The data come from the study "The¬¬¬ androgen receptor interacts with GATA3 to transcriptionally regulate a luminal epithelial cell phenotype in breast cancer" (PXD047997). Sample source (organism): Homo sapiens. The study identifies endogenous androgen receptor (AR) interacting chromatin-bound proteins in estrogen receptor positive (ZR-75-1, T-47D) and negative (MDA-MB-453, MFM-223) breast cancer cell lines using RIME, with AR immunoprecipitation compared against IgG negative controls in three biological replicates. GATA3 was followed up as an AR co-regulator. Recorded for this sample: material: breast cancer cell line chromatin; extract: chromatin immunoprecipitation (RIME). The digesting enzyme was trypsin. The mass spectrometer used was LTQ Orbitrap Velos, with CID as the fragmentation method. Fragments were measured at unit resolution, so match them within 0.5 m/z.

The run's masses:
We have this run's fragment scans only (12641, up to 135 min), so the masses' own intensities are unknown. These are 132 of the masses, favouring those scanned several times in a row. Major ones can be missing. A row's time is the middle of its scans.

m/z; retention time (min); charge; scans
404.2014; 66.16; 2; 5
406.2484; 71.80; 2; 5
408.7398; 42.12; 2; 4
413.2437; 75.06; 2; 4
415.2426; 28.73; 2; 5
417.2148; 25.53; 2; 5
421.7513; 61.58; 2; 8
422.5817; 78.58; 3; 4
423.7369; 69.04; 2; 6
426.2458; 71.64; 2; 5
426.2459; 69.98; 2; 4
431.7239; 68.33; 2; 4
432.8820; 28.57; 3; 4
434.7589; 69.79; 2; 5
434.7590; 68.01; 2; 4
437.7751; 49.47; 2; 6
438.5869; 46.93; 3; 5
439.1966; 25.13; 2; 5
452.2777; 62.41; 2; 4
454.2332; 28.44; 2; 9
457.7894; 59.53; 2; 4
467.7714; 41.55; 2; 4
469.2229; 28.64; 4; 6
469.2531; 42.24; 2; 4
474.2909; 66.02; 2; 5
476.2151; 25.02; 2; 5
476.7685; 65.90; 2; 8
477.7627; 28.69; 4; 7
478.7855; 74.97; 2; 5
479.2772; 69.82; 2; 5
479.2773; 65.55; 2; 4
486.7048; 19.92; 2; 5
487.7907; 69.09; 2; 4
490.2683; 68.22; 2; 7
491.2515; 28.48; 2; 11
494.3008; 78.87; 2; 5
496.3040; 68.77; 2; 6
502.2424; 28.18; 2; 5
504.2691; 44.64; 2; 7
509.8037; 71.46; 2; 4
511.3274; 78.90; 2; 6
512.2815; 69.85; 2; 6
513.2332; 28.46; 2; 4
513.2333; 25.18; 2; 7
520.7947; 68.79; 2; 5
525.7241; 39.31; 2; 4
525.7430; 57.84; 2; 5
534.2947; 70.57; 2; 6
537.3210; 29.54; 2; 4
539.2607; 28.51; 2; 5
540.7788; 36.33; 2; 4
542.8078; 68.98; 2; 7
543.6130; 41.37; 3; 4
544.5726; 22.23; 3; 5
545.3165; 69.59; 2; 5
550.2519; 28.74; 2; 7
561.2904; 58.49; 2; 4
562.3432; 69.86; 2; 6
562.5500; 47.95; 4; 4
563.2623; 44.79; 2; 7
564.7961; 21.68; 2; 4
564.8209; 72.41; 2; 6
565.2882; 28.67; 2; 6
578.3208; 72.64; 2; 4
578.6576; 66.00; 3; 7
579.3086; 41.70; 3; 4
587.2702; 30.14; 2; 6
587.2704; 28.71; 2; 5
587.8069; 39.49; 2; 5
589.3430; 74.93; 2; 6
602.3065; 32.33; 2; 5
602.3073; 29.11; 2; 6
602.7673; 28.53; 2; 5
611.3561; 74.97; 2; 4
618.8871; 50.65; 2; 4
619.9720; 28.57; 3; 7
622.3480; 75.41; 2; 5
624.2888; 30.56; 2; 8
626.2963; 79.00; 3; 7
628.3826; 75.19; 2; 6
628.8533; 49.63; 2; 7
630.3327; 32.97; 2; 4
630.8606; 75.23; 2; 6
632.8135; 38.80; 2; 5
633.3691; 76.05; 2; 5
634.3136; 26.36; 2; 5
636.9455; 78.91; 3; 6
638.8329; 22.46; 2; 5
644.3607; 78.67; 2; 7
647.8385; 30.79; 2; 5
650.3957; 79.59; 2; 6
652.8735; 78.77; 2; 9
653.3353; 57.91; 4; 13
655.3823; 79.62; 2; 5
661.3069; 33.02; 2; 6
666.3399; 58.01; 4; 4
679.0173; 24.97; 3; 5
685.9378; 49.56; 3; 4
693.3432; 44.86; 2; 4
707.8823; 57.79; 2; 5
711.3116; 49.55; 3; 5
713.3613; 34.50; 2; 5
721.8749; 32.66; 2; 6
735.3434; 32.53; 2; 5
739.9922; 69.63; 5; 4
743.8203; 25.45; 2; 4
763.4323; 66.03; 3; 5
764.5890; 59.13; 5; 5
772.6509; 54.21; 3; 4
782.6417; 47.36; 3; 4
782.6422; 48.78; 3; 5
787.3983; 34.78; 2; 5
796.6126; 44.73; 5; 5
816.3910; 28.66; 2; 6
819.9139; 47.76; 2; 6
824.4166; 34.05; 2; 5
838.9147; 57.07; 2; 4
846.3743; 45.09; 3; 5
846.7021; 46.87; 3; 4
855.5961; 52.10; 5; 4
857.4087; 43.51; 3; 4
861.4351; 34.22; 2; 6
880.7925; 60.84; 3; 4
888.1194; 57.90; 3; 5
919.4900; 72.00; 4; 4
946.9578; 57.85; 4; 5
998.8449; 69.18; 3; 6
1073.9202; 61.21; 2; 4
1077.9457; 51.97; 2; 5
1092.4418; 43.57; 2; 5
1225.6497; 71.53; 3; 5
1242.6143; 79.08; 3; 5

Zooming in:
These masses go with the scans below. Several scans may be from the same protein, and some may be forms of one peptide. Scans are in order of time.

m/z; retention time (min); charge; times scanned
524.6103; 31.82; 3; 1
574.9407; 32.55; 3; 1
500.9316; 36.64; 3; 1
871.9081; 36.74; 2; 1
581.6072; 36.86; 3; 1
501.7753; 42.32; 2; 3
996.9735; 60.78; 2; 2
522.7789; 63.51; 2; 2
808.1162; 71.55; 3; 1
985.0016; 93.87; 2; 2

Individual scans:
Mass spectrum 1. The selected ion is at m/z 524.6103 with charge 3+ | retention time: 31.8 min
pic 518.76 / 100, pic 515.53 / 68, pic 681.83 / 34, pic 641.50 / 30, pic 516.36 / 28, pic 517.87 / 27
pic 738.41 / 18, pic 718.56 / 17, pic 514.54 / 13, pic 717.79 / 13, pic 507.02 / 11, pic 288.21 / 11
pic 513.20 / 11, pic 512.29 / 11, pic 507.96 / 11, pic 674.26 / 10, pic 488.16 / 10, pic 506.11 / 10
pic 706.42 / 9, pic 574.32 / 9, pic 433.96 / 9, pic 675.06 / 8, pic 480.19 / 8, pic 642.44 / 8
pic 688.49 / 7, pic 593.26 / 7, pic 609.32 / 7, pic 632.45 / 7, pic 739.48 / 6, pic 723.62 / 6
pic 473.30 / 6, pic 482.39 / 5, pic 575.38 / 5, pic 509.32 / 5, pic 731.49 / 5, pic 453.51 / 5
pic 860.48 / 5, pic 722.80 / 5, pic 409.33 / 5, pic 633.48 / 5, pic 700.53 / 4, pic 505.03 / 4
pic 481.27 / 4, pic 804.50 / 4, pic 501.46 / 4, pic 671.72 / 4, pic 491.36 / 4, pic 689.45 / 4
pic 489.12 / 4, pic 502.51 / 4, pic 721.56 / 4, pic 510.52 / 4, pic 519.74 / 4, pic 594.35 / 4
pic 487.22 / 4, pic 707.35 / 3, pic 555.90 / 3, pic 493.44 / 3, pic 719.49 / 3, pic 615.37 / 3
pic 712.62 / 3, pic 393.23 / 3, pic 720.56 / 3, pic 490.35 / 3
Likeliest peptide: HSSLPALKEEAFSR, very strong, 99%
Labelled peaks:
433.96	y7 2+
480.19	y4
518.76	parent-H2O 3+
574.32	y10 2+
593.26	b6
609.32	y5
674.26	y12 2+
706.42	b7
707.35	b7 isotope
717.79	y13 2+
738.41	y6
739.48	y6 isotope

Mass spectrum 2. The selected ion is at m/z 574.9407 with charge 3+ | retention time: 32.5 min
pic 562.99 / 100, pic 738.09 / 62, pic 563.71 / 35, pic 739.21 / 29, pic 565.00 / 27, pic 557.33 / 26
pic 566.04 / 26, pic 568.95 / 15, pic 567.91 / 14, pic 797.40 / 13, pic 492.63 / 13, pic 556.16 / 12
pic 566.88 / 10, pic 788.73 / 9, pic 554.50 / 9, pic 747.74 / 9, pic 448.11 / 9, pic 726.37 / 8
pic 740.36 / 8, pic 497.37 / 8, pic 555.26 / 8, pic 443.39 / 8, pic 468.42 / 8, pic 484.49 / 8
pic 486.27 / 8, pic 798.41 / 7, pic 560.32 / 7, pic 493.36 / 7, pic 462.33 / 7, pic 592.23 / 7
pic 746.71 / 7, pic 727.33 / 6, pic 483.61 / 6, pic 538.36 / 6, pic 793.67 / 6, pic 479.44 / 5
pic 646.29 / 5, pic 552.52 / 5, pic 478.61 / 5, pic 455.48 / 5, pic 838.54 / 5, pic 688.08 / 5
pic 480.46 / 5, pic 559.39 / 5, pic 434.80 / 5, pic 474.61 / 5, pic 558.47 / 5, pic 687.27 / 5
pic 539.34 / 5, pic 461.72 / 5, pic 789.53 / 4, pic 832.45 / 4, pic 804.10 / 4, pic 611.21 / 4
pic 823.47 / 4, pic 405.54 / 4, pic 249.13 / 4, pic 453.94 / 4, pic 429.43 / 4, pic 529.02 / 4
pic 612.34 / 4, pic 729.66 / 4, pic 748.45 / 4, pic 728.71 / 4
Likeliest peptide: no reliable match

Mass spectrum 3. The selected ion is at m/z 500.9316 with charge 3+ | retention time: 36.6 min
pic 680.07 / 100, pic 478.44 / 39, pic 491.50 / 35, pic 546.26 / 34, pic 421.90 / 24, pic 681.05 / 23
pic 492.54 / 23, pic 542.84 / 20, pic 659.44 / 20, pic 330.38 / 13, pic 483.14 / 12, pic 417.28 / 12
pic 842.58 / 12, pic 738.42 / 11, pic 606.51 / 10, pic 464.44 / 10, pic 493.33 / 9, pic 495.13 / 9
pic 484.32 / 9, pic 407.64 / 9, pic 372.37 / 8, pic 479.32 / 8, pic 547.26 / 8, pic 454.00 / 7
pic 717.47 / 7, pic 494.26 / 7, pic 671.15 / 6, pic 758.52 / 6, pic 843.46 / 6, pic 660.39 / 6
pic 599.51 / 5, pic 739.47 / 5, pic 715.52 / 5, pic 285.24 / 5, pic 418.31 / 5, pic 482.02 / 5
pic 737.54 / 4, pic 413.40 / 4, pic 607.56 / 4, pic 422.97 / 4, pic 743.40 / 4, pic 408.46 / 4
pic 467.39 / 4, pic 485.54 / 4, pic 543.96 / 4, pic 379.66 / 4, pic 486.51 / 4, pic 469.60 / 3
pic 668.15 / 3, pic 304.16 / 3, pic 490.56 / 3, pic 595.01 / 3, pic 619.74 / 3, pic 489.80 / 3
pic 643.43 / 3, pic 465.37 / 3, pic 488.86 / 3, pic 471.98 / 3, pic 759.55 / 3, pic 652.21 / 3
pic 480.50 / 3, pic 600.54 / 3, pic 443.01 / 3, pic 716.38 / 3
Likeliest peptide: AAFSHTQVIELER, very strong, 99%
Labelled peaks:
304.16	y2
330.38	y5 2+
372.37	b7 2+
417.28	y3
418.31	y3 isotope
421.90	b8 2+
478.44	b9 2+
495.13	parent-H2O 3+
542.84	b10 2+
546.26	y4
547.26	y4 isotope
606.51	y10 2+
659.44	y5
660.39	y5 isotope
680.07	y11 2+
743.40	b7
758.52	y6
759.55	y6 isotope
842.58	b8
843.46	b8 isotope

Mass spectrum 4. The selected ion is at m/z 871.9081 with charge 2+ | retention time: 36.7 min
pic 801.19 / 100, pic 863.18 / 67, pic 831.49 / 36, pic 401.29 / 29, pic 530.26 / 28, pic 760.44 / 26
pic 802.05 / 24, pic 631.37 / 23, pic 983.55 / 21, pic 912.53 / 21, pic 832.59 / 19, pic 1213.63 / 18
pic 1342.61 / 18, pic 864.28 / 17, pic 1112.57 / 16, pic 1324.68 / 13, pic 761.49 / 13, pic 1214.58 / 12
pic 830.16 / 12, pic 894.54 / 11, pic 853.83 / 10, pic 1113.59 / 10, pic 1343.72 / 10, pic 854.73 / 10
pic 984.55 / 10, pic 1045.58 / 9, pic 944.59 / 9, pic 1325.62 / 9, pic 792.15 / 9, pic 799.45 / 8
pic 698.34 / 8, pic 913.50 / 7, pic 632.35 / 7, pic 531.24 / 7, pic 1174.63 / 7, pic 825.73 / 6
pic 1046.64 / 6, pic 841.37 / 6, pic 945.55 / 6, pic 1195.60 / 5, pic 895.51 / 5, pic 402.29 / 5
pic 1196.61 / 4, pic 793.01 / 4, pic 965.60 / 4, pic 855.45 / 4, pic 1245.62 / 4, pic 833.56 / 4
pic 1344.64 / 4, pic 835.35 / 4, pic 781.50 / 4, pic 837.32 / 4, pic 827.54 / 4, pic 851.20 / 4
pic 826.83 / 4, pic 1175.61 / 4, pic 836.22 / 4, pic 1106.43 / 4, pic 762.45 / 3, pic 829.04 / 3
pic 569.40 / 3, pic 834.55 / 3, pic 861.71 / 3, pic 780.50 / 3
Likeliest peptide: AAPEEAETLAETEPER, very strong, 99%
Labelled peaks:
401.29	y3
402.29	y3 isotope
530.26	y4
531.24	y4 isotope
569.40	b6
631.37	y5
632.35	y5 isotope
698.34	b7
760.44	y6
761.49	y6 isotope
781.50	b8-H2O
792.15	y14-H2O 2+
799.45	b8
801.19	y14 2+
831.49	y7
832.59	y7 isotope
863.18	parent-H2O 2+
894.54	b9-H2O
912.53	b9
913.50	b9 isotope
944.59	y8
945.55	y8 isotope
965.60	b10-H2O
983.55	b10
984.55	b10 isotope
1045.58	y9
1046.64	y9 isotope
1112.57	b11
1113.59	b11 isotope
1174.63	y10
1175.61	y10 isotope
1195.60	b12-H2O
1213.63	b12
1214.58	b12 isotope
1245.62	y11
1324.68	b13-H2O
1325.62	b13-H2O isotope
1342.61	b13
1343.72	b13 isotope

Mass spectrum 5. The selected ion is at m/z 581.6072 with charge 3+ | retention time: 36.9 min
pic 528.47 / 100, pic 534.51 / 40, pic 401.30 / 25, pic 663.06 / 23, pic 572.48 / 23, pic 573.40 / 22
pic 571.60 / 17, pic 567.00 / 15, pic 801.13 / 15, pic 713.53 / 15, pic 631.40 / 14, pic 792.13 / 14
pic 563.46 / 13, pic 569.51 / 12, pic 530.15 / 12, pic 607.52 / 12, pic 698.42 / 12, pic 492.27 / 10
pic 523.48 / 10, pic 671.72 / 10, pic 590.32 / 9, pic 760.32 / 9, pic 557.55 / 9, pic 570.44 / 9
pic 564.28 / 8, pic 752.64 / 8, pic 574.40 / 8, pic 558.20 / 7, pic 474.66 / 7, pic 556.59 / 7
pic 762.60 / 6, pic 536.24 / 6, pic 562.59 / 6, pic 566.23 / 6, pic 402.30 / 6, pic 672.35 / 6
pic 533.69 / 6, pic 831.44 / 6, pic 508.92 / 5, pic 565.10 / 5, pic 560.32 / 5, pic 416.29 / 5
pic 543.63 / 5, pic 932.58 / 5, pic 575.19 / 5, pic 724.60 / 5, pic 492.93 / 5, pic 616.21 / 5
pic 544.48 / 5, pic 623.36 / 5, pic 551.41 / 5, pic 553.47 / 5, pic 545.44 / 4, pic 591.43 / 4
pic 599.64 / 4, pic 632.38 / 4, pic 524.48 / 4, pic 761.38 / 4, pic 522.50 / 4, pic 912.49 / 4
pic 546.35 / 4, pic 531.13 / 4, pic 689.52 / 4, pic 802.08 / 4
Same neutral mass as scan 4, in a different charge state and at about the same time. Shared peaks include that scan's b7, b9, y3, y4, y5, y6, y7 and y14 2+.
Likeliest peptide: AAPEEAETLAETEPER, very strong, 99%
Labelled peaks:
401.30	y3
402.30	y3 isotope
492.27	b10 2+
523.48	y9 2+
530.15	y4
531.13	y4 isotope
569.51	b6
607.52	b12 2+
631.40	y5
632.38	y5 isotope
663.06	b13-H2O 2+
698.42	b7
760.32	y6
761.38	y6 isotope
792.13	y14-H2O 2+
801.13	y14 2+
831.44	y7
912.49	b9

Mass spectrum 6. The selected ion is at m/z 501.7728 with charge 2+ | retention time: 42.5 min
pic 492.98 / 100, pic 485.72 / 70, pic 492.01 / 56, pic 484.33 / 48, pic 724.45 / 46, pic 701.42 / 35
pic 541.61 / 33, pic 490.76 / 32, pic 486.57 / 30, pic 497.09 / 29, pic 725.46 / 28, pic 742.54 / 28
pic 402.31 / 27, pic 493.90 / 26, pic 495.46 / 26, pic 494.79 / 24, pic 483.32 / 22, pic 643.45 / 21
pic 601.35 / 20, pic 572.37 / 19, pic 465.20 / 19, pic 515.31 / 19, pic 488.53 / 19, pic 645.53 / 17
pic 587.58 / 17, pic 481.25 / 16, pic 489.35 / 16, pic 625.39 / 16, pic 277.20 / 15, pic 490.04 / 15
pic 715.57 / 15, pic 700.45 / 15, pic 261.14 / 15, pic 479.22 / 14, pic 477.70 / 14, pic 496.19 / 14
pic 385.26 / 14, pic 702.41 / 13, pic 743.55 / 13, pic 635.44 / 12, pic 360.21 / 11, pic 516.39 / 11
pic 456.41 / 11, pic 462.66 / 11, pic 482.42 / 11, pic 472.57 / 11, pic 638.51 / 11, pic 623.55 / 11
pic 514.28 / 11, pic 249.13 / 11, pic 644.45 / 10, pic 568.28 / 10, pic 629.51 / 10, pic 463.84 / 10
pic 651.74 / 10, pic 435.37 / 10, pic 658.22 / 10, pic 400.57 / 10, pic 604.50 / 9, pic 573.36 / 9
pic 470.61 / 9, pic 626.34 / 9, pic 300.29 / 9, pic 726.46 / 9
Likeliest peptide: MEVQLGLGR, very strong, 98%
Labelled peaks:
261.14	b2
360.21	b3
385.26	y4-NH3
402.31	y4
492.98	parent-H2O 2+
515.31	y5
601.35	b5
643.45	y6
644.45	y6 isotope
742.54	y7
743.55	y7 isotope

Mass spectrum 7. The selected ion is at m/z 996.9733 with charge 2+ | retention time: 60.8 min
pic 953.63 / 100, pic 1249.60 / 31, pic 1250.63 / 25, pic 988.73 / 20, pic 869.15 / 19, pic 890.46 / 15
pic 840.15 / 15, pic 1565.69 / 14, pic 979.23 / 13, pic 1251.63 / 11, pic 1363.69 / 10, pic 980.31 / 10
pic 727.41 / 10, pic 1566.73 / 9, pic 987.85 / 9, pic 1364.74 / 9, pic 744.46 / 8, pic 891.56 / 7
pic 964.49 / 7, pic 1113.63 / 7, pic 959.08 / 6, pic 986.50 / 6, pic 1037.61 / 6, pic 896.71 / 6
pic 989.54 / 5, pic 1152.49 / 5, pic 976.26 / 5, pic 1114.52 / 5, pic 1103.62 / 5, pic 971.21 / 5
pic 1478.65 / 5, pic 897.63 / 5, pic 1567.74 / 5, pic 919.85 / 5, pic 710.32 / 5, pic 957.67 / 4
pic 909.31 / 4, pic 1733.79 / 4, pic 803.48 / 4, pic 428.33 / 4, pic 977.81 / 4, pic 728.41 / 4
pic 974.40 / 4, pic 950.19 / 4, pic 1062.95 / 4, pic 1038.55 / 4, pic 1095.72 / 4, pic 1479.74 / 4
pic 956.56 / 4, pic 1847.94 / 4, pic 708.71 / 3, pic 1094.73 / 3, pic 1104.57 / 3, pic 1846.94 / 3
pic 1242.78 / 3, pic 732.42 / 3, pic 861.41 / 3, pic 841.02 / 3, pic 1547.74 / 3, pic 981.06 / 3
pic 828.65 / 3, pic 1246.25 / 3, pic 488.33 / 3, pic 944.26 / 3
Likeliest peptide: SNILSDNPDFSDEADIIK, very strong, 99%
Labelled peaks:
428.33	b4
488.33	y4
727.41	b7-NH3
728.41	b7-NH3 isotope
744.46	b7
803.48	y7
840.15	y15 2+
890.46	y8
891.56	y8 isotope
953.63	y17 2+
956.56	b9
987.85	parent-H2O 2+
988.73	parent-NH3 2+
1037.61	y9
1038.55	y9 isotope
1103.62	b10
1104.57	b10 isotope
1152.49	y10
1249.60	y11
1250.63	y11 isotope
1363.69	y12
1364.74	y12 isotope
1478.65	y13
1479.74	y13 isotope
1547.74	y14-H2O
1565.69	y14
1566.73	y14 isotope
1733.79	b16
1846.94	b17
1847.94	b17 isotope

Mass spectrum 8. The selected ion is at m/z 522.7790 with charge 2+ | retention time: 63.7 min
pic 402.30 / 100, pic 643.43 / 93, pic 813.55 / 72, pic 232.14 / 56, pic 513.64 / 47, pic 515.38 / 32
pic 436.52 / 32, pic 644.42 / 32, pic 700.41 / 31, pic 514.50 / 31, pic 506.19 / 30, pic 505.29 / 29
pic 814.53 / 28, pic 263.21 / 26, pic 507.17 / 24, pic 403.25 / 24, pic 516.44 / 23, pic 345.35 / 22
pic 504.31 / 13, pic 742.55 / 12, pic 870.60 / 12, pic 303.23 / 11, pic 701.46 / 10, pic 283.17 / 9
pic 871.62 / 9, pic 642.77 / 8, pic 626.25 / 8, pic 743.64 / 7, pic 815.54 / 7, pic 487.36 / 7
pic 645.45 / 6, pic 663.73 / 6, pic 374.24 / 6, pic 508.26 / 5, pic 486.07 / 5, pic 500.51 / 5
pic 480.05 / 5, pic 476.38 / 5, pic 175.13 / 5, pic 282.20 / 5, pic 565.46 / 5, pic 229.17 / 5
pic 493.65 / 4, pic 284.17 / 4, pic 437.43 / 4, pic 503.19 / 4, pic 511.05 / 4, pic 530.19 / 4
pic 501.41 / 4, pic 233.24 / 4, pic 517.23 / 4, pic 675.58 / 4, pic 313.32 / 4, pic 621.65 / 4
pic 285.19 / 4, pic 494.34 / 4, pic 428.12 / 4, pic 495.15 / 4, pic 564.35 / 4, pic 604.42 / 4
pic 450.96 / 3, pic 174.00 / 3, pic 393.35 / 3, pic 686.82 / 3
Relative to scan 6, this peptide measures about 42.01 Da heavier. Shared peaks include scan 6's y5 and y7. Moved by the same mass: that scan's b2 to 303.23.
Likeliest peptide: [+42.0106]-MEVQLGLGR, very strong, 99%
Labelled peaks:
175.13	y1
232.14	y2
303.23	b2
345.35	y3
374.24	a3
402.30	b3 or y4
436.52	y8 2+
513.64	parent-H2O 2+
515.38	y5
643.43	y6 or b5
700.41	b6
701.46	b6 isotope
742.55	y7
743.64	y7 isotope
813.55	b7
814.53	b7 isotope
870.60	b8
871.62	y8

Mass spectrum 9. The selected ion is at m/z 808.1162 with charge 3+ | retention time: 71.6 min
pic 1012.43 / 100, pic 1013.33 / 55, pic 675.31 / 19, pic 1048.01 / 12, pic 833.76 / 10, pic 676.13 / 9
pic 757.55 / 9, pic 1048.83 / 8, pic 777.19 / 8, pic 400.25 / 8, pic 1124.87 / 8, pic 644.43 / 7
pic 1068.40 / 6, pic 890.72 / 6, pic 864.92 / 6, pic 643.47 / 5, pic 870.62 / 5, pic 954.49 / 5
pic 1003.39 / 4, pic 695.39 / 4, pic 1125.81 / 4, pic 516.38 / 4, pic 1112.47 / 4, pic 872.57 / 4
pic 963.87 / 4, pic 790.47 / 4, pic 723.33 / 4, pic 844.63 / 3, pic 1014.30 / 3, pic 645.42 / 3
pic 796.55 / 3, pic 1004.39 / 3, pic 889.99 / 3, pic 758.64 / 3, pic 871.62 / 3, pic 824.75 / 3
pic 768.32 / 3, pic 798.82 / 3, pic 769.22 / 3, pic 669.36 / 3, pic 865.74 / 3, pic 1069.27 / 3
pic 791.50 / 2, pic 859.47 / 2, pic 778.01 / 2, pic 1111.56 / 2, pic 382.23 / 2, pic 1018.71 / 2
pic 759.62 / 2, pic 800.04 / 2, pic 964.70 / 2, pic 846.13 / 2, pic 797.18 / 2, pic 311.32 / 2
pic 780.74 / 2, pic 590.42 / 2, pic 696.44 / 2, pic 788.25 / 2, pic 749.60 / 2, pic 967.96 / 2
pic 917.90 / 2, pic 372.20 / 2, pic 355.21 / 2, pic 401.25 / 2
Likeliest peptide: AEGAAPPTPSKPLTSFLIQDILR, very strong, 99%
Labelled peaks:
382.23	b5-H2O
400.25	b5
516.38	y4
644.43	y5
645.42	y5 isotope
675.31	y18 3+
695.39	b8
696.44	b8 isotope
757.55	y6
758.64	y6 isotope
777.19	b16 2+
833.76	b17 2+
870.62	y7
871.62	y7 isotope
1012.43	y18 2+
1048.01	y19 2+
1124.87	b22 2+

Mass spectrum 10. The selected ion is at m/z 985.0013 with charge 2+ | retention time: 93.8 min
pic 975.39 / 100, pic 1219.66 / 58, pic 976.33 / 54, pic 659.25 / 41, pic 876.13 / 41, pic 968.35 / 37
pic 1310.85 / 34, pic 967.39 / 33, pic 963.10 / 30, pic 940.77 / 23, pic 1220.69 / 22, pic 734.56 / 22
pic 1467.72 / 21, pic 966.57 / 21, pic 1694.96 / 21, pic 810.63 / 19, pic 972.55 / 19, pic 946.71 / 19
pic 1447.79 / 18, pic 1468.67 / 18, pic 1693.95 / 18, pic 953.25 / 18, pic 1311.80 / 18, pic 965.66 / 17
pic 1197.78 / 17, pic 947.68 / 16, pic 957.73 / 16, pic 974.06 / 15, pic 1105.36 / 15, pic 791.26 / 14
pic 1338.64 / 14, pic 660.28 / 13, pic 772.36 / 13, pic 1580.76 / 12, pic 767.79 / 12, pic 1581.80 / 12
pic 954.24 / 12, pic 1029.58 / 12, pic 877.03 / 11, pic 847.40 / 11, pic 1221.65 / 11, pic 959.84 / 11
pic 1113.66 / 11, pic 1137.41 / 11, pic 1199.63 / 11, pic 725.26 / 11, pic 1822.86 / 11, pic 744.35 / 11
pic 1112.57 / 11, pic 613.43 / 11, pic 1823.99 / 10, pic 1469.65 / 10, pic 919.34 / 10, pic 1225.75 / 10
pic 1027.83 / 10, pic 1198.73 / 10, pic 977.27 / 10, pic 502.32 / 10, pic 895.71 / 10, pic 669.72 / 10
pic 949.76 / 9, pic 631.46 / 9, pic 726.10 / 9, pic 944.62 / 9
Likeliest peptide: AFMTADLPNELIELLEK, carrying a sodium ion in place of a proton (+21.982 Da) at an undetermined site, strong, 90%
Labelled peaks:
502.32	y4
613.43	y5-H2O
631.46	y5
659.25	b6
660.28	b6 isotope
744.35	a7
772.36	b7
810.63	y14 2+
876.13	y15 2+
949.76	y16 2+
1112.57	b10
1197.78	y10
1198.73	y10 isotope
1225.75	b11
1310.85	y11
1311.80	y11 isotope
1338.64	b12
1447.79	y12
1467.72	b13
1468.67	b13 isotope
1580.76	b14
1581.80	b14 isotope
1693.95	b15
1694.96	b15 isotope
1822.86	b16
1823.99	b16 isotope

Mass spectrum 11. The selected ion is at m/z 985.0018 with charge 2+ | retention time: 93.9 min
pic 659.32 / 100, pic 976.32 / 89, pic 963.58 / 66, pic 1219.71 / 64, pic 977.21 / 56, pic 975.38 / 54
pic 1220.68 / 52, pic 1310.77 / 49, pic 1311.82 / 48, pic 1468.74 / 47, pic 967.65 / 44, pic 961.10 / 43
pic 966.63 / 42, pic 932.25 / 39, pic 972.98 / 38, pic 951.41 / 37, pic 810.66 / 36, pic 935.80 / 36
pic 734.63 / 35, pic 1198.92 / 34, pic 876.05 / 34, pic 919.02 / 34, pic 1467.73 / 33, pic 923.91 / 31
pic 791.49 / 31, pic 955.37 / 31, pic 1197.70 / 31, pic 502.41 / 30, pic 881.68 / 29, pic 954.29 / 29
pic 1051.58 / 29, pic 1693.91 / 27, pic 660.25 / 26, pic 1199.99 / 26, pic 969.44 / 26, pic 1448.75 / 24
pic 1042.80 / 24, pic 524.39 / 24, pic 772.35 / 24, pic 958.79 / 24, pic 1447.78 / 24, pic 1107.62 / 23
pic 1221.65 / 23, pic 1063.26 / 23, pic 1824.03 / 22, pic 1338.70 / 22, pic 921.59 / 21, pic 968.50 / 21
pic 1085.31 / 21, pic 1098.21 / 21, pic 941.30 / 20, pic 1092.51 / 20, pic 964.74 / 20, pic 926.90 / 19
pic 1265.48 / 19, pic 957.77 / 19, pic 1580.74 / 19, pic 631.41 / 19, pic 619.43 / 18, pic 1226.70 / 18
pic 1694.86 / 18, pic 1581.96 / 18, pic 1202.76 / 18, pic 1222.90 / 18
Likeliest peptide: unknown

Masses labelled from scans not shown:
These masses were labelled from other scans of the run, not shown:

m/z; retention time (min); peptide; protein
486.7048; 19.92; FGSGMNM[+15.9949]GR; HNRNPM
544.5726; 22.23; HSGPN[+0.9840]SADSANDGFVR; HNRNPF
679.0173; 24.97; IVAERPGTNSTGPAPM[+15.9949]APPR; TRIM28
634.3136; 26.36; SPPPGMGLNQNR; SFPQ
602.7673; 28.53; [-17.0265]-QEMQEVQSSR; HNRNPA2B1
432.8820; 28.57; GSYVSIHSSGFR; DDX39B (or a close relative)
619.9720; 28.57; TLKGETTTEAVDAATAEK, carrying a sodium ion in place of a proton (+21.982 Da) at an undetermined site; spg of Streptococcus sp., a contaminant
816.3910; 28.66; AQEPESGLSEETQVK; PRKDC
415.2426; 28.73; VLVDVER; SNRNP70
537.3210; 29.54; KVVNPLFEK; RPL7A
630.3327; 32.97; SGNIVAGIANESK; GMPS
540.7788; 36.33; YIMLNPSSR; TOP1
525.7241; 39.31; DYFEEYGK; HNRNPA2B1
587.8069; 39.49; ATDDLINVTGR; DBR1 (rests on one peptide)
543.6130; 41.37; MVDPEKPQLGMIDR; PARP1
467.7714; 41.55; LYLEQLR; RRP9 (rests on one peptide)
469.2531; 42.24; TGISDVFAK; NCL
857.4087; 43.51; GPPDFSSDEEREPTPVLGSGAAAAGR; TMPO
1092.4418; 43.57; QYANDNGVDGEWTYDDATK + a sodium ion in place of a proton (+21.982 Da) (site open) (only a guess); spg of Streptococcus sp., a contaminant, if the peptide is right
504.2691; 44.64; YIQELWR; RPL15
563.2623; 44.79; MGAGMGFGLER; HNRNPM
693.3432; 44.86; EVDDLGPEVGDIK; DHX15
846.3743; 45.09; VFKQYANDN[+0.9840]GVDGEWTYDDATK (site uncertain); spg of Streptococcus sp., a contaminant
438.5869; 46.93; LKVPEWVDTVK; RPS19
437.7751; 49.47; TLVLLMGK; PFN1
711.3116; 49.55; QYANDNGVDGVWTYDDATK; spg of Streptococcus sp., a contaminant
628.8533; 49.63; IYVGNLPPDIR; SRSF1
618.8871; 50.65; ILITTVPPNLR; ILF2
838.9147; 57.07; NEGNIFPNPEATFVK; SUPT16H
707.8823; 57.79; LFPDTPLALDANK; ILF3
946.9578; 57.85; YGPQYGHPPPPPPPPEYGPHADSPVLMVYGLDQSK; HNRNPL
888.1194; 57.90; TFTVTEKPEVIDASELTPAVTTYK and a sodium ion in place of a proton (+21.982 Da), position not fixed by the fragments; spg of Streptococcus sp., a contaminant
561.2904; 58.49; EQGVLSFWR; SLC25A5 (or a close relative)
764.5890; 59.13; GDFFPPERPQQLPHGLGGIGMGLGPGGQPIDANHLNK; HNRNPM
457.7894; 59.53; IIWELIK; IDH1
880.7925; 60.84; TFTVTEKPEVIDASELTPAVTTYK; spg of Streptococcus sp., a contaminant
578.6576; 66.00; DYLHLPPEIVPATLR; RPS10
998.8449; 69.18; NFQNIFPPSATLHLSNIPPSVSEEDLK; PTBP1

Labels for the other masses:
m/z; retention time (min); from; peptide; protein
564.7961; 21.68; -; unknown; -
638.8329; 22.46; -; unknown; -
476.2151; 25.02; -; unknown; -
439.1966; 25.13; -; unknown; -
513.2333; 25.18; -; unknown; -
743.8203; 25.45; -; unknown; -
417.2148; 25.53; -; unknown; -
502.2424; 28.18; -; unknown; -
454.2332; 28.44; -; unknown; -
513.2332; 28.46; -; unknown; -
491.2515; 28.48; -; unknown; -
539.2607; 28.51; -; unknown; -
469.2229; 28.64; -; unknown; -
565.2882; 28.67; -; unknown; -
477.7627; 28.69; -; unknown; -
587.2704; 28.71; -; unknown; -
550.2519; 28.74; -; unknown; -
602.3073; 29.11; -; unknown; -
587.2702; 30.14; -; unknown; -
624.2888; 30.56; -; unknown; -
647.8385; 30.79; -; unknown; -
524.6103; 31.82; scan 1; HSSLPALKEEAFSR; NKX3-1
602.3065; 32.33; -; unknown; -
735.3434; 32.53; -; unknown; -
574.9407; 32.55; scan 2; unknown; -
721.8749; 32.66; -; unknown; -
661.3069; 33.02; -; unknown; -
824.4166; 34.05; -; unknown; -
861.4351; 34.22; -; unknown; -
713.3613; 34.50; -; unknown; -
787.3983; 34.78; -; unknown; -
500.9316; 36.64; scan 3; AAFSHTQVIELER; NKX3-1
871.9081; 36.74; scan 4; AAPEEAETLAETEPER; NKX3-1
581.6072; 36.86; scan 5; AAPEEAETLAETEPER; NKX3-1
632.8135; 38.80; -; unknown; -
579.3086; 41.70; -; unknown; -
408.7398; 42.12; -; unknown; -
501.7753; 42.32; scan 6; MEVQLGLGR; AR
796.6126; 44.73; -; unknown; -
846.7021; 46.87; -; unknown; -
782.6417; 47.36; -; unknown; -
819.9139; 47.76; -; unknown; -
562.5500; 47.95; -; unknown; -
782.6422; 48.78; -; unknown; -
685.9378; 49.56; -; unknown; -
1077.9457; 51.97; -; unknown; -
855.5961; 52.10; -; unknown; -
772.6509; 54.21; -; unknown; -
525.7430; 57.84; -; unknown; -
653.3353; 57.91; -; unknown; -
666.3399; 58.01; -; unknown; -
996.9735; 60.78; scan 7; SNILSDNPDFSDEADIIK; WDHD1
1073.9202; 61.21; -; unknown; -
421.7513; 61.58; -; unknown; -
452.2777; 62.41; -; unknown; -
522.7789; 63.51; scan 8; [+42.0106]-MEVQLGLGR; AR
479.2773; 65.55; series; likely an ethoxylated polymer, one of a series 44.026 Da apart in neutral mass; -
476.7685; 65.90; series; likely an ethoxylated polymer, one of a series 44.026 Da apart in neutral mass; -
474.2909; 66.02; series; likely an ethoxylated polymer, one of a series 44.026 Da apart in neutral mass; -
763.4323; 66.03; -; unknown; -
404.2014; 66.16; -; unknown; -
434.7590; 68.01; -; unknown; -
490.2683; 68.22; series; likely an ethoxylated polymer, one of a series 44.026 Da apart in neutral mass; -
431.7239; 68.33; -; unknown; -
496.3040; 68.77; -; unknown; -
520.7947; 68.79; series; likely an ethoxylated polymer, one of a series 44.026 Da apart in neutral mass; -
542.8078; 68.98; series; likely an ethoxylated polymer, one of a series 44.026 Da apart in neutral mass; -
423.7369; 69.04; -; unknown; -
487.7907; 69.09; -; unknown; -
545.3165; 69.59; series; likely an ethoxylated polymer, one of a series 44.026 Da apart in neutral mass; -
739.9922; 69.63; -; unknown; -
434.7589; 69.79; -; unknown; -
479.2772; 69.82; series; likely an ethoxylated polymer, one of a series 44.026 Da apart in neutral mass; -
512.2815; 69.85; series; likely an ethoxylated polymer, one of a series 44.026 Da apart in neutral mass; -
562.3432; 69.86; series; likely an ethoxylated polymer, one of a series 44.026 Da apart in neutral mass; -
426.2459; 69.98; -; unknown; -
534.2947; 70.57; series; likely an ethoxylated polymer, one of a series 44.026 Da apart in neutral mass; -
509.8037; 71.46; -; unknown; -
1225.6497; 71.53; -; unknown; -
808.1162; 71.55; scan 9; AEGAAPPTPSKPLTSFLIQDILR; NKX3-1
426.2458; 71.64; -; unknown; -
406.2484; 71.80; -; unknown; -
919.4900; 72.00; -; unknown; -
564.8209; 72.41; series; likely an ethoxylated polymer, one of a series 44.026 Da apart in neutral mass; -
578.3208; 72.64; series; likely an ethoxylated polymer, one of a series 44.026 Da apart in neutral mass; -
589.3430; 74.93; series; likely an ethoxylated polymer, one of a series 44.026 Da apart in neutral mass; -
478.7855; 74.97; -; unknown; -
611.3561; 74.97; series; likely an ethoxylated polymer, one of a series 44.026 Da apart in neutral mass; -
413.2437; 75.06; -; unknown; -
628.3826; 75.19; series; likely an ethoxylated polymer, one of a series 44.026 Da apart in neutral mass; -
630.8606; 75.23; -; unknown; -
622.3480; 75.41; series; likely an ethoxylated polymer, one of a series 44.026 Da apart in neutral mass; -
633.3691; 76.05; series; likely an ethoxylated polymer, one of a series 44.026 Da apart in neutral mass; -
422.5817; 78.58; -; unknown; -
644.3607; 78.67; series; likely an ethoxylated polymer, one of a series 44.026 Da apart in neutral mass; -
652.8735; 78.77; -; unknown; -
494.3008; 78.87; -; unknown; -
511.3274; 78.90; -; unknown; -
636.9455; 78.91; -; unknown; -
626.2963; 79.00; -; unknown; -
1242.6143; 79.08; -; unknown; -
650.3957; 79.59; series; likely an ethoxylated polymer, one of a series 44.026 Da apart in neutral mass; -
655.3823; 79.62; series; likely an ethoxylated polymer, one of a series 44.026 Da apart in neutral mass; -
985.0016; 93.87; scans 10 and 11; AFMTADLPNELIELLEK with a sodium ion in place of a proton (+21.982 Da) (unlocalised); CLTC (or a close relative)

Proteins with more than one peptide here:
- Scans 1, 3, 4, 5 and 9: 4 peptides of Homeobox protein Nkx-3.1 (NKX3-1, Q99801). These scans cover residues 14-36, 82-97, 129-141 and 194-207 of its 234 residues.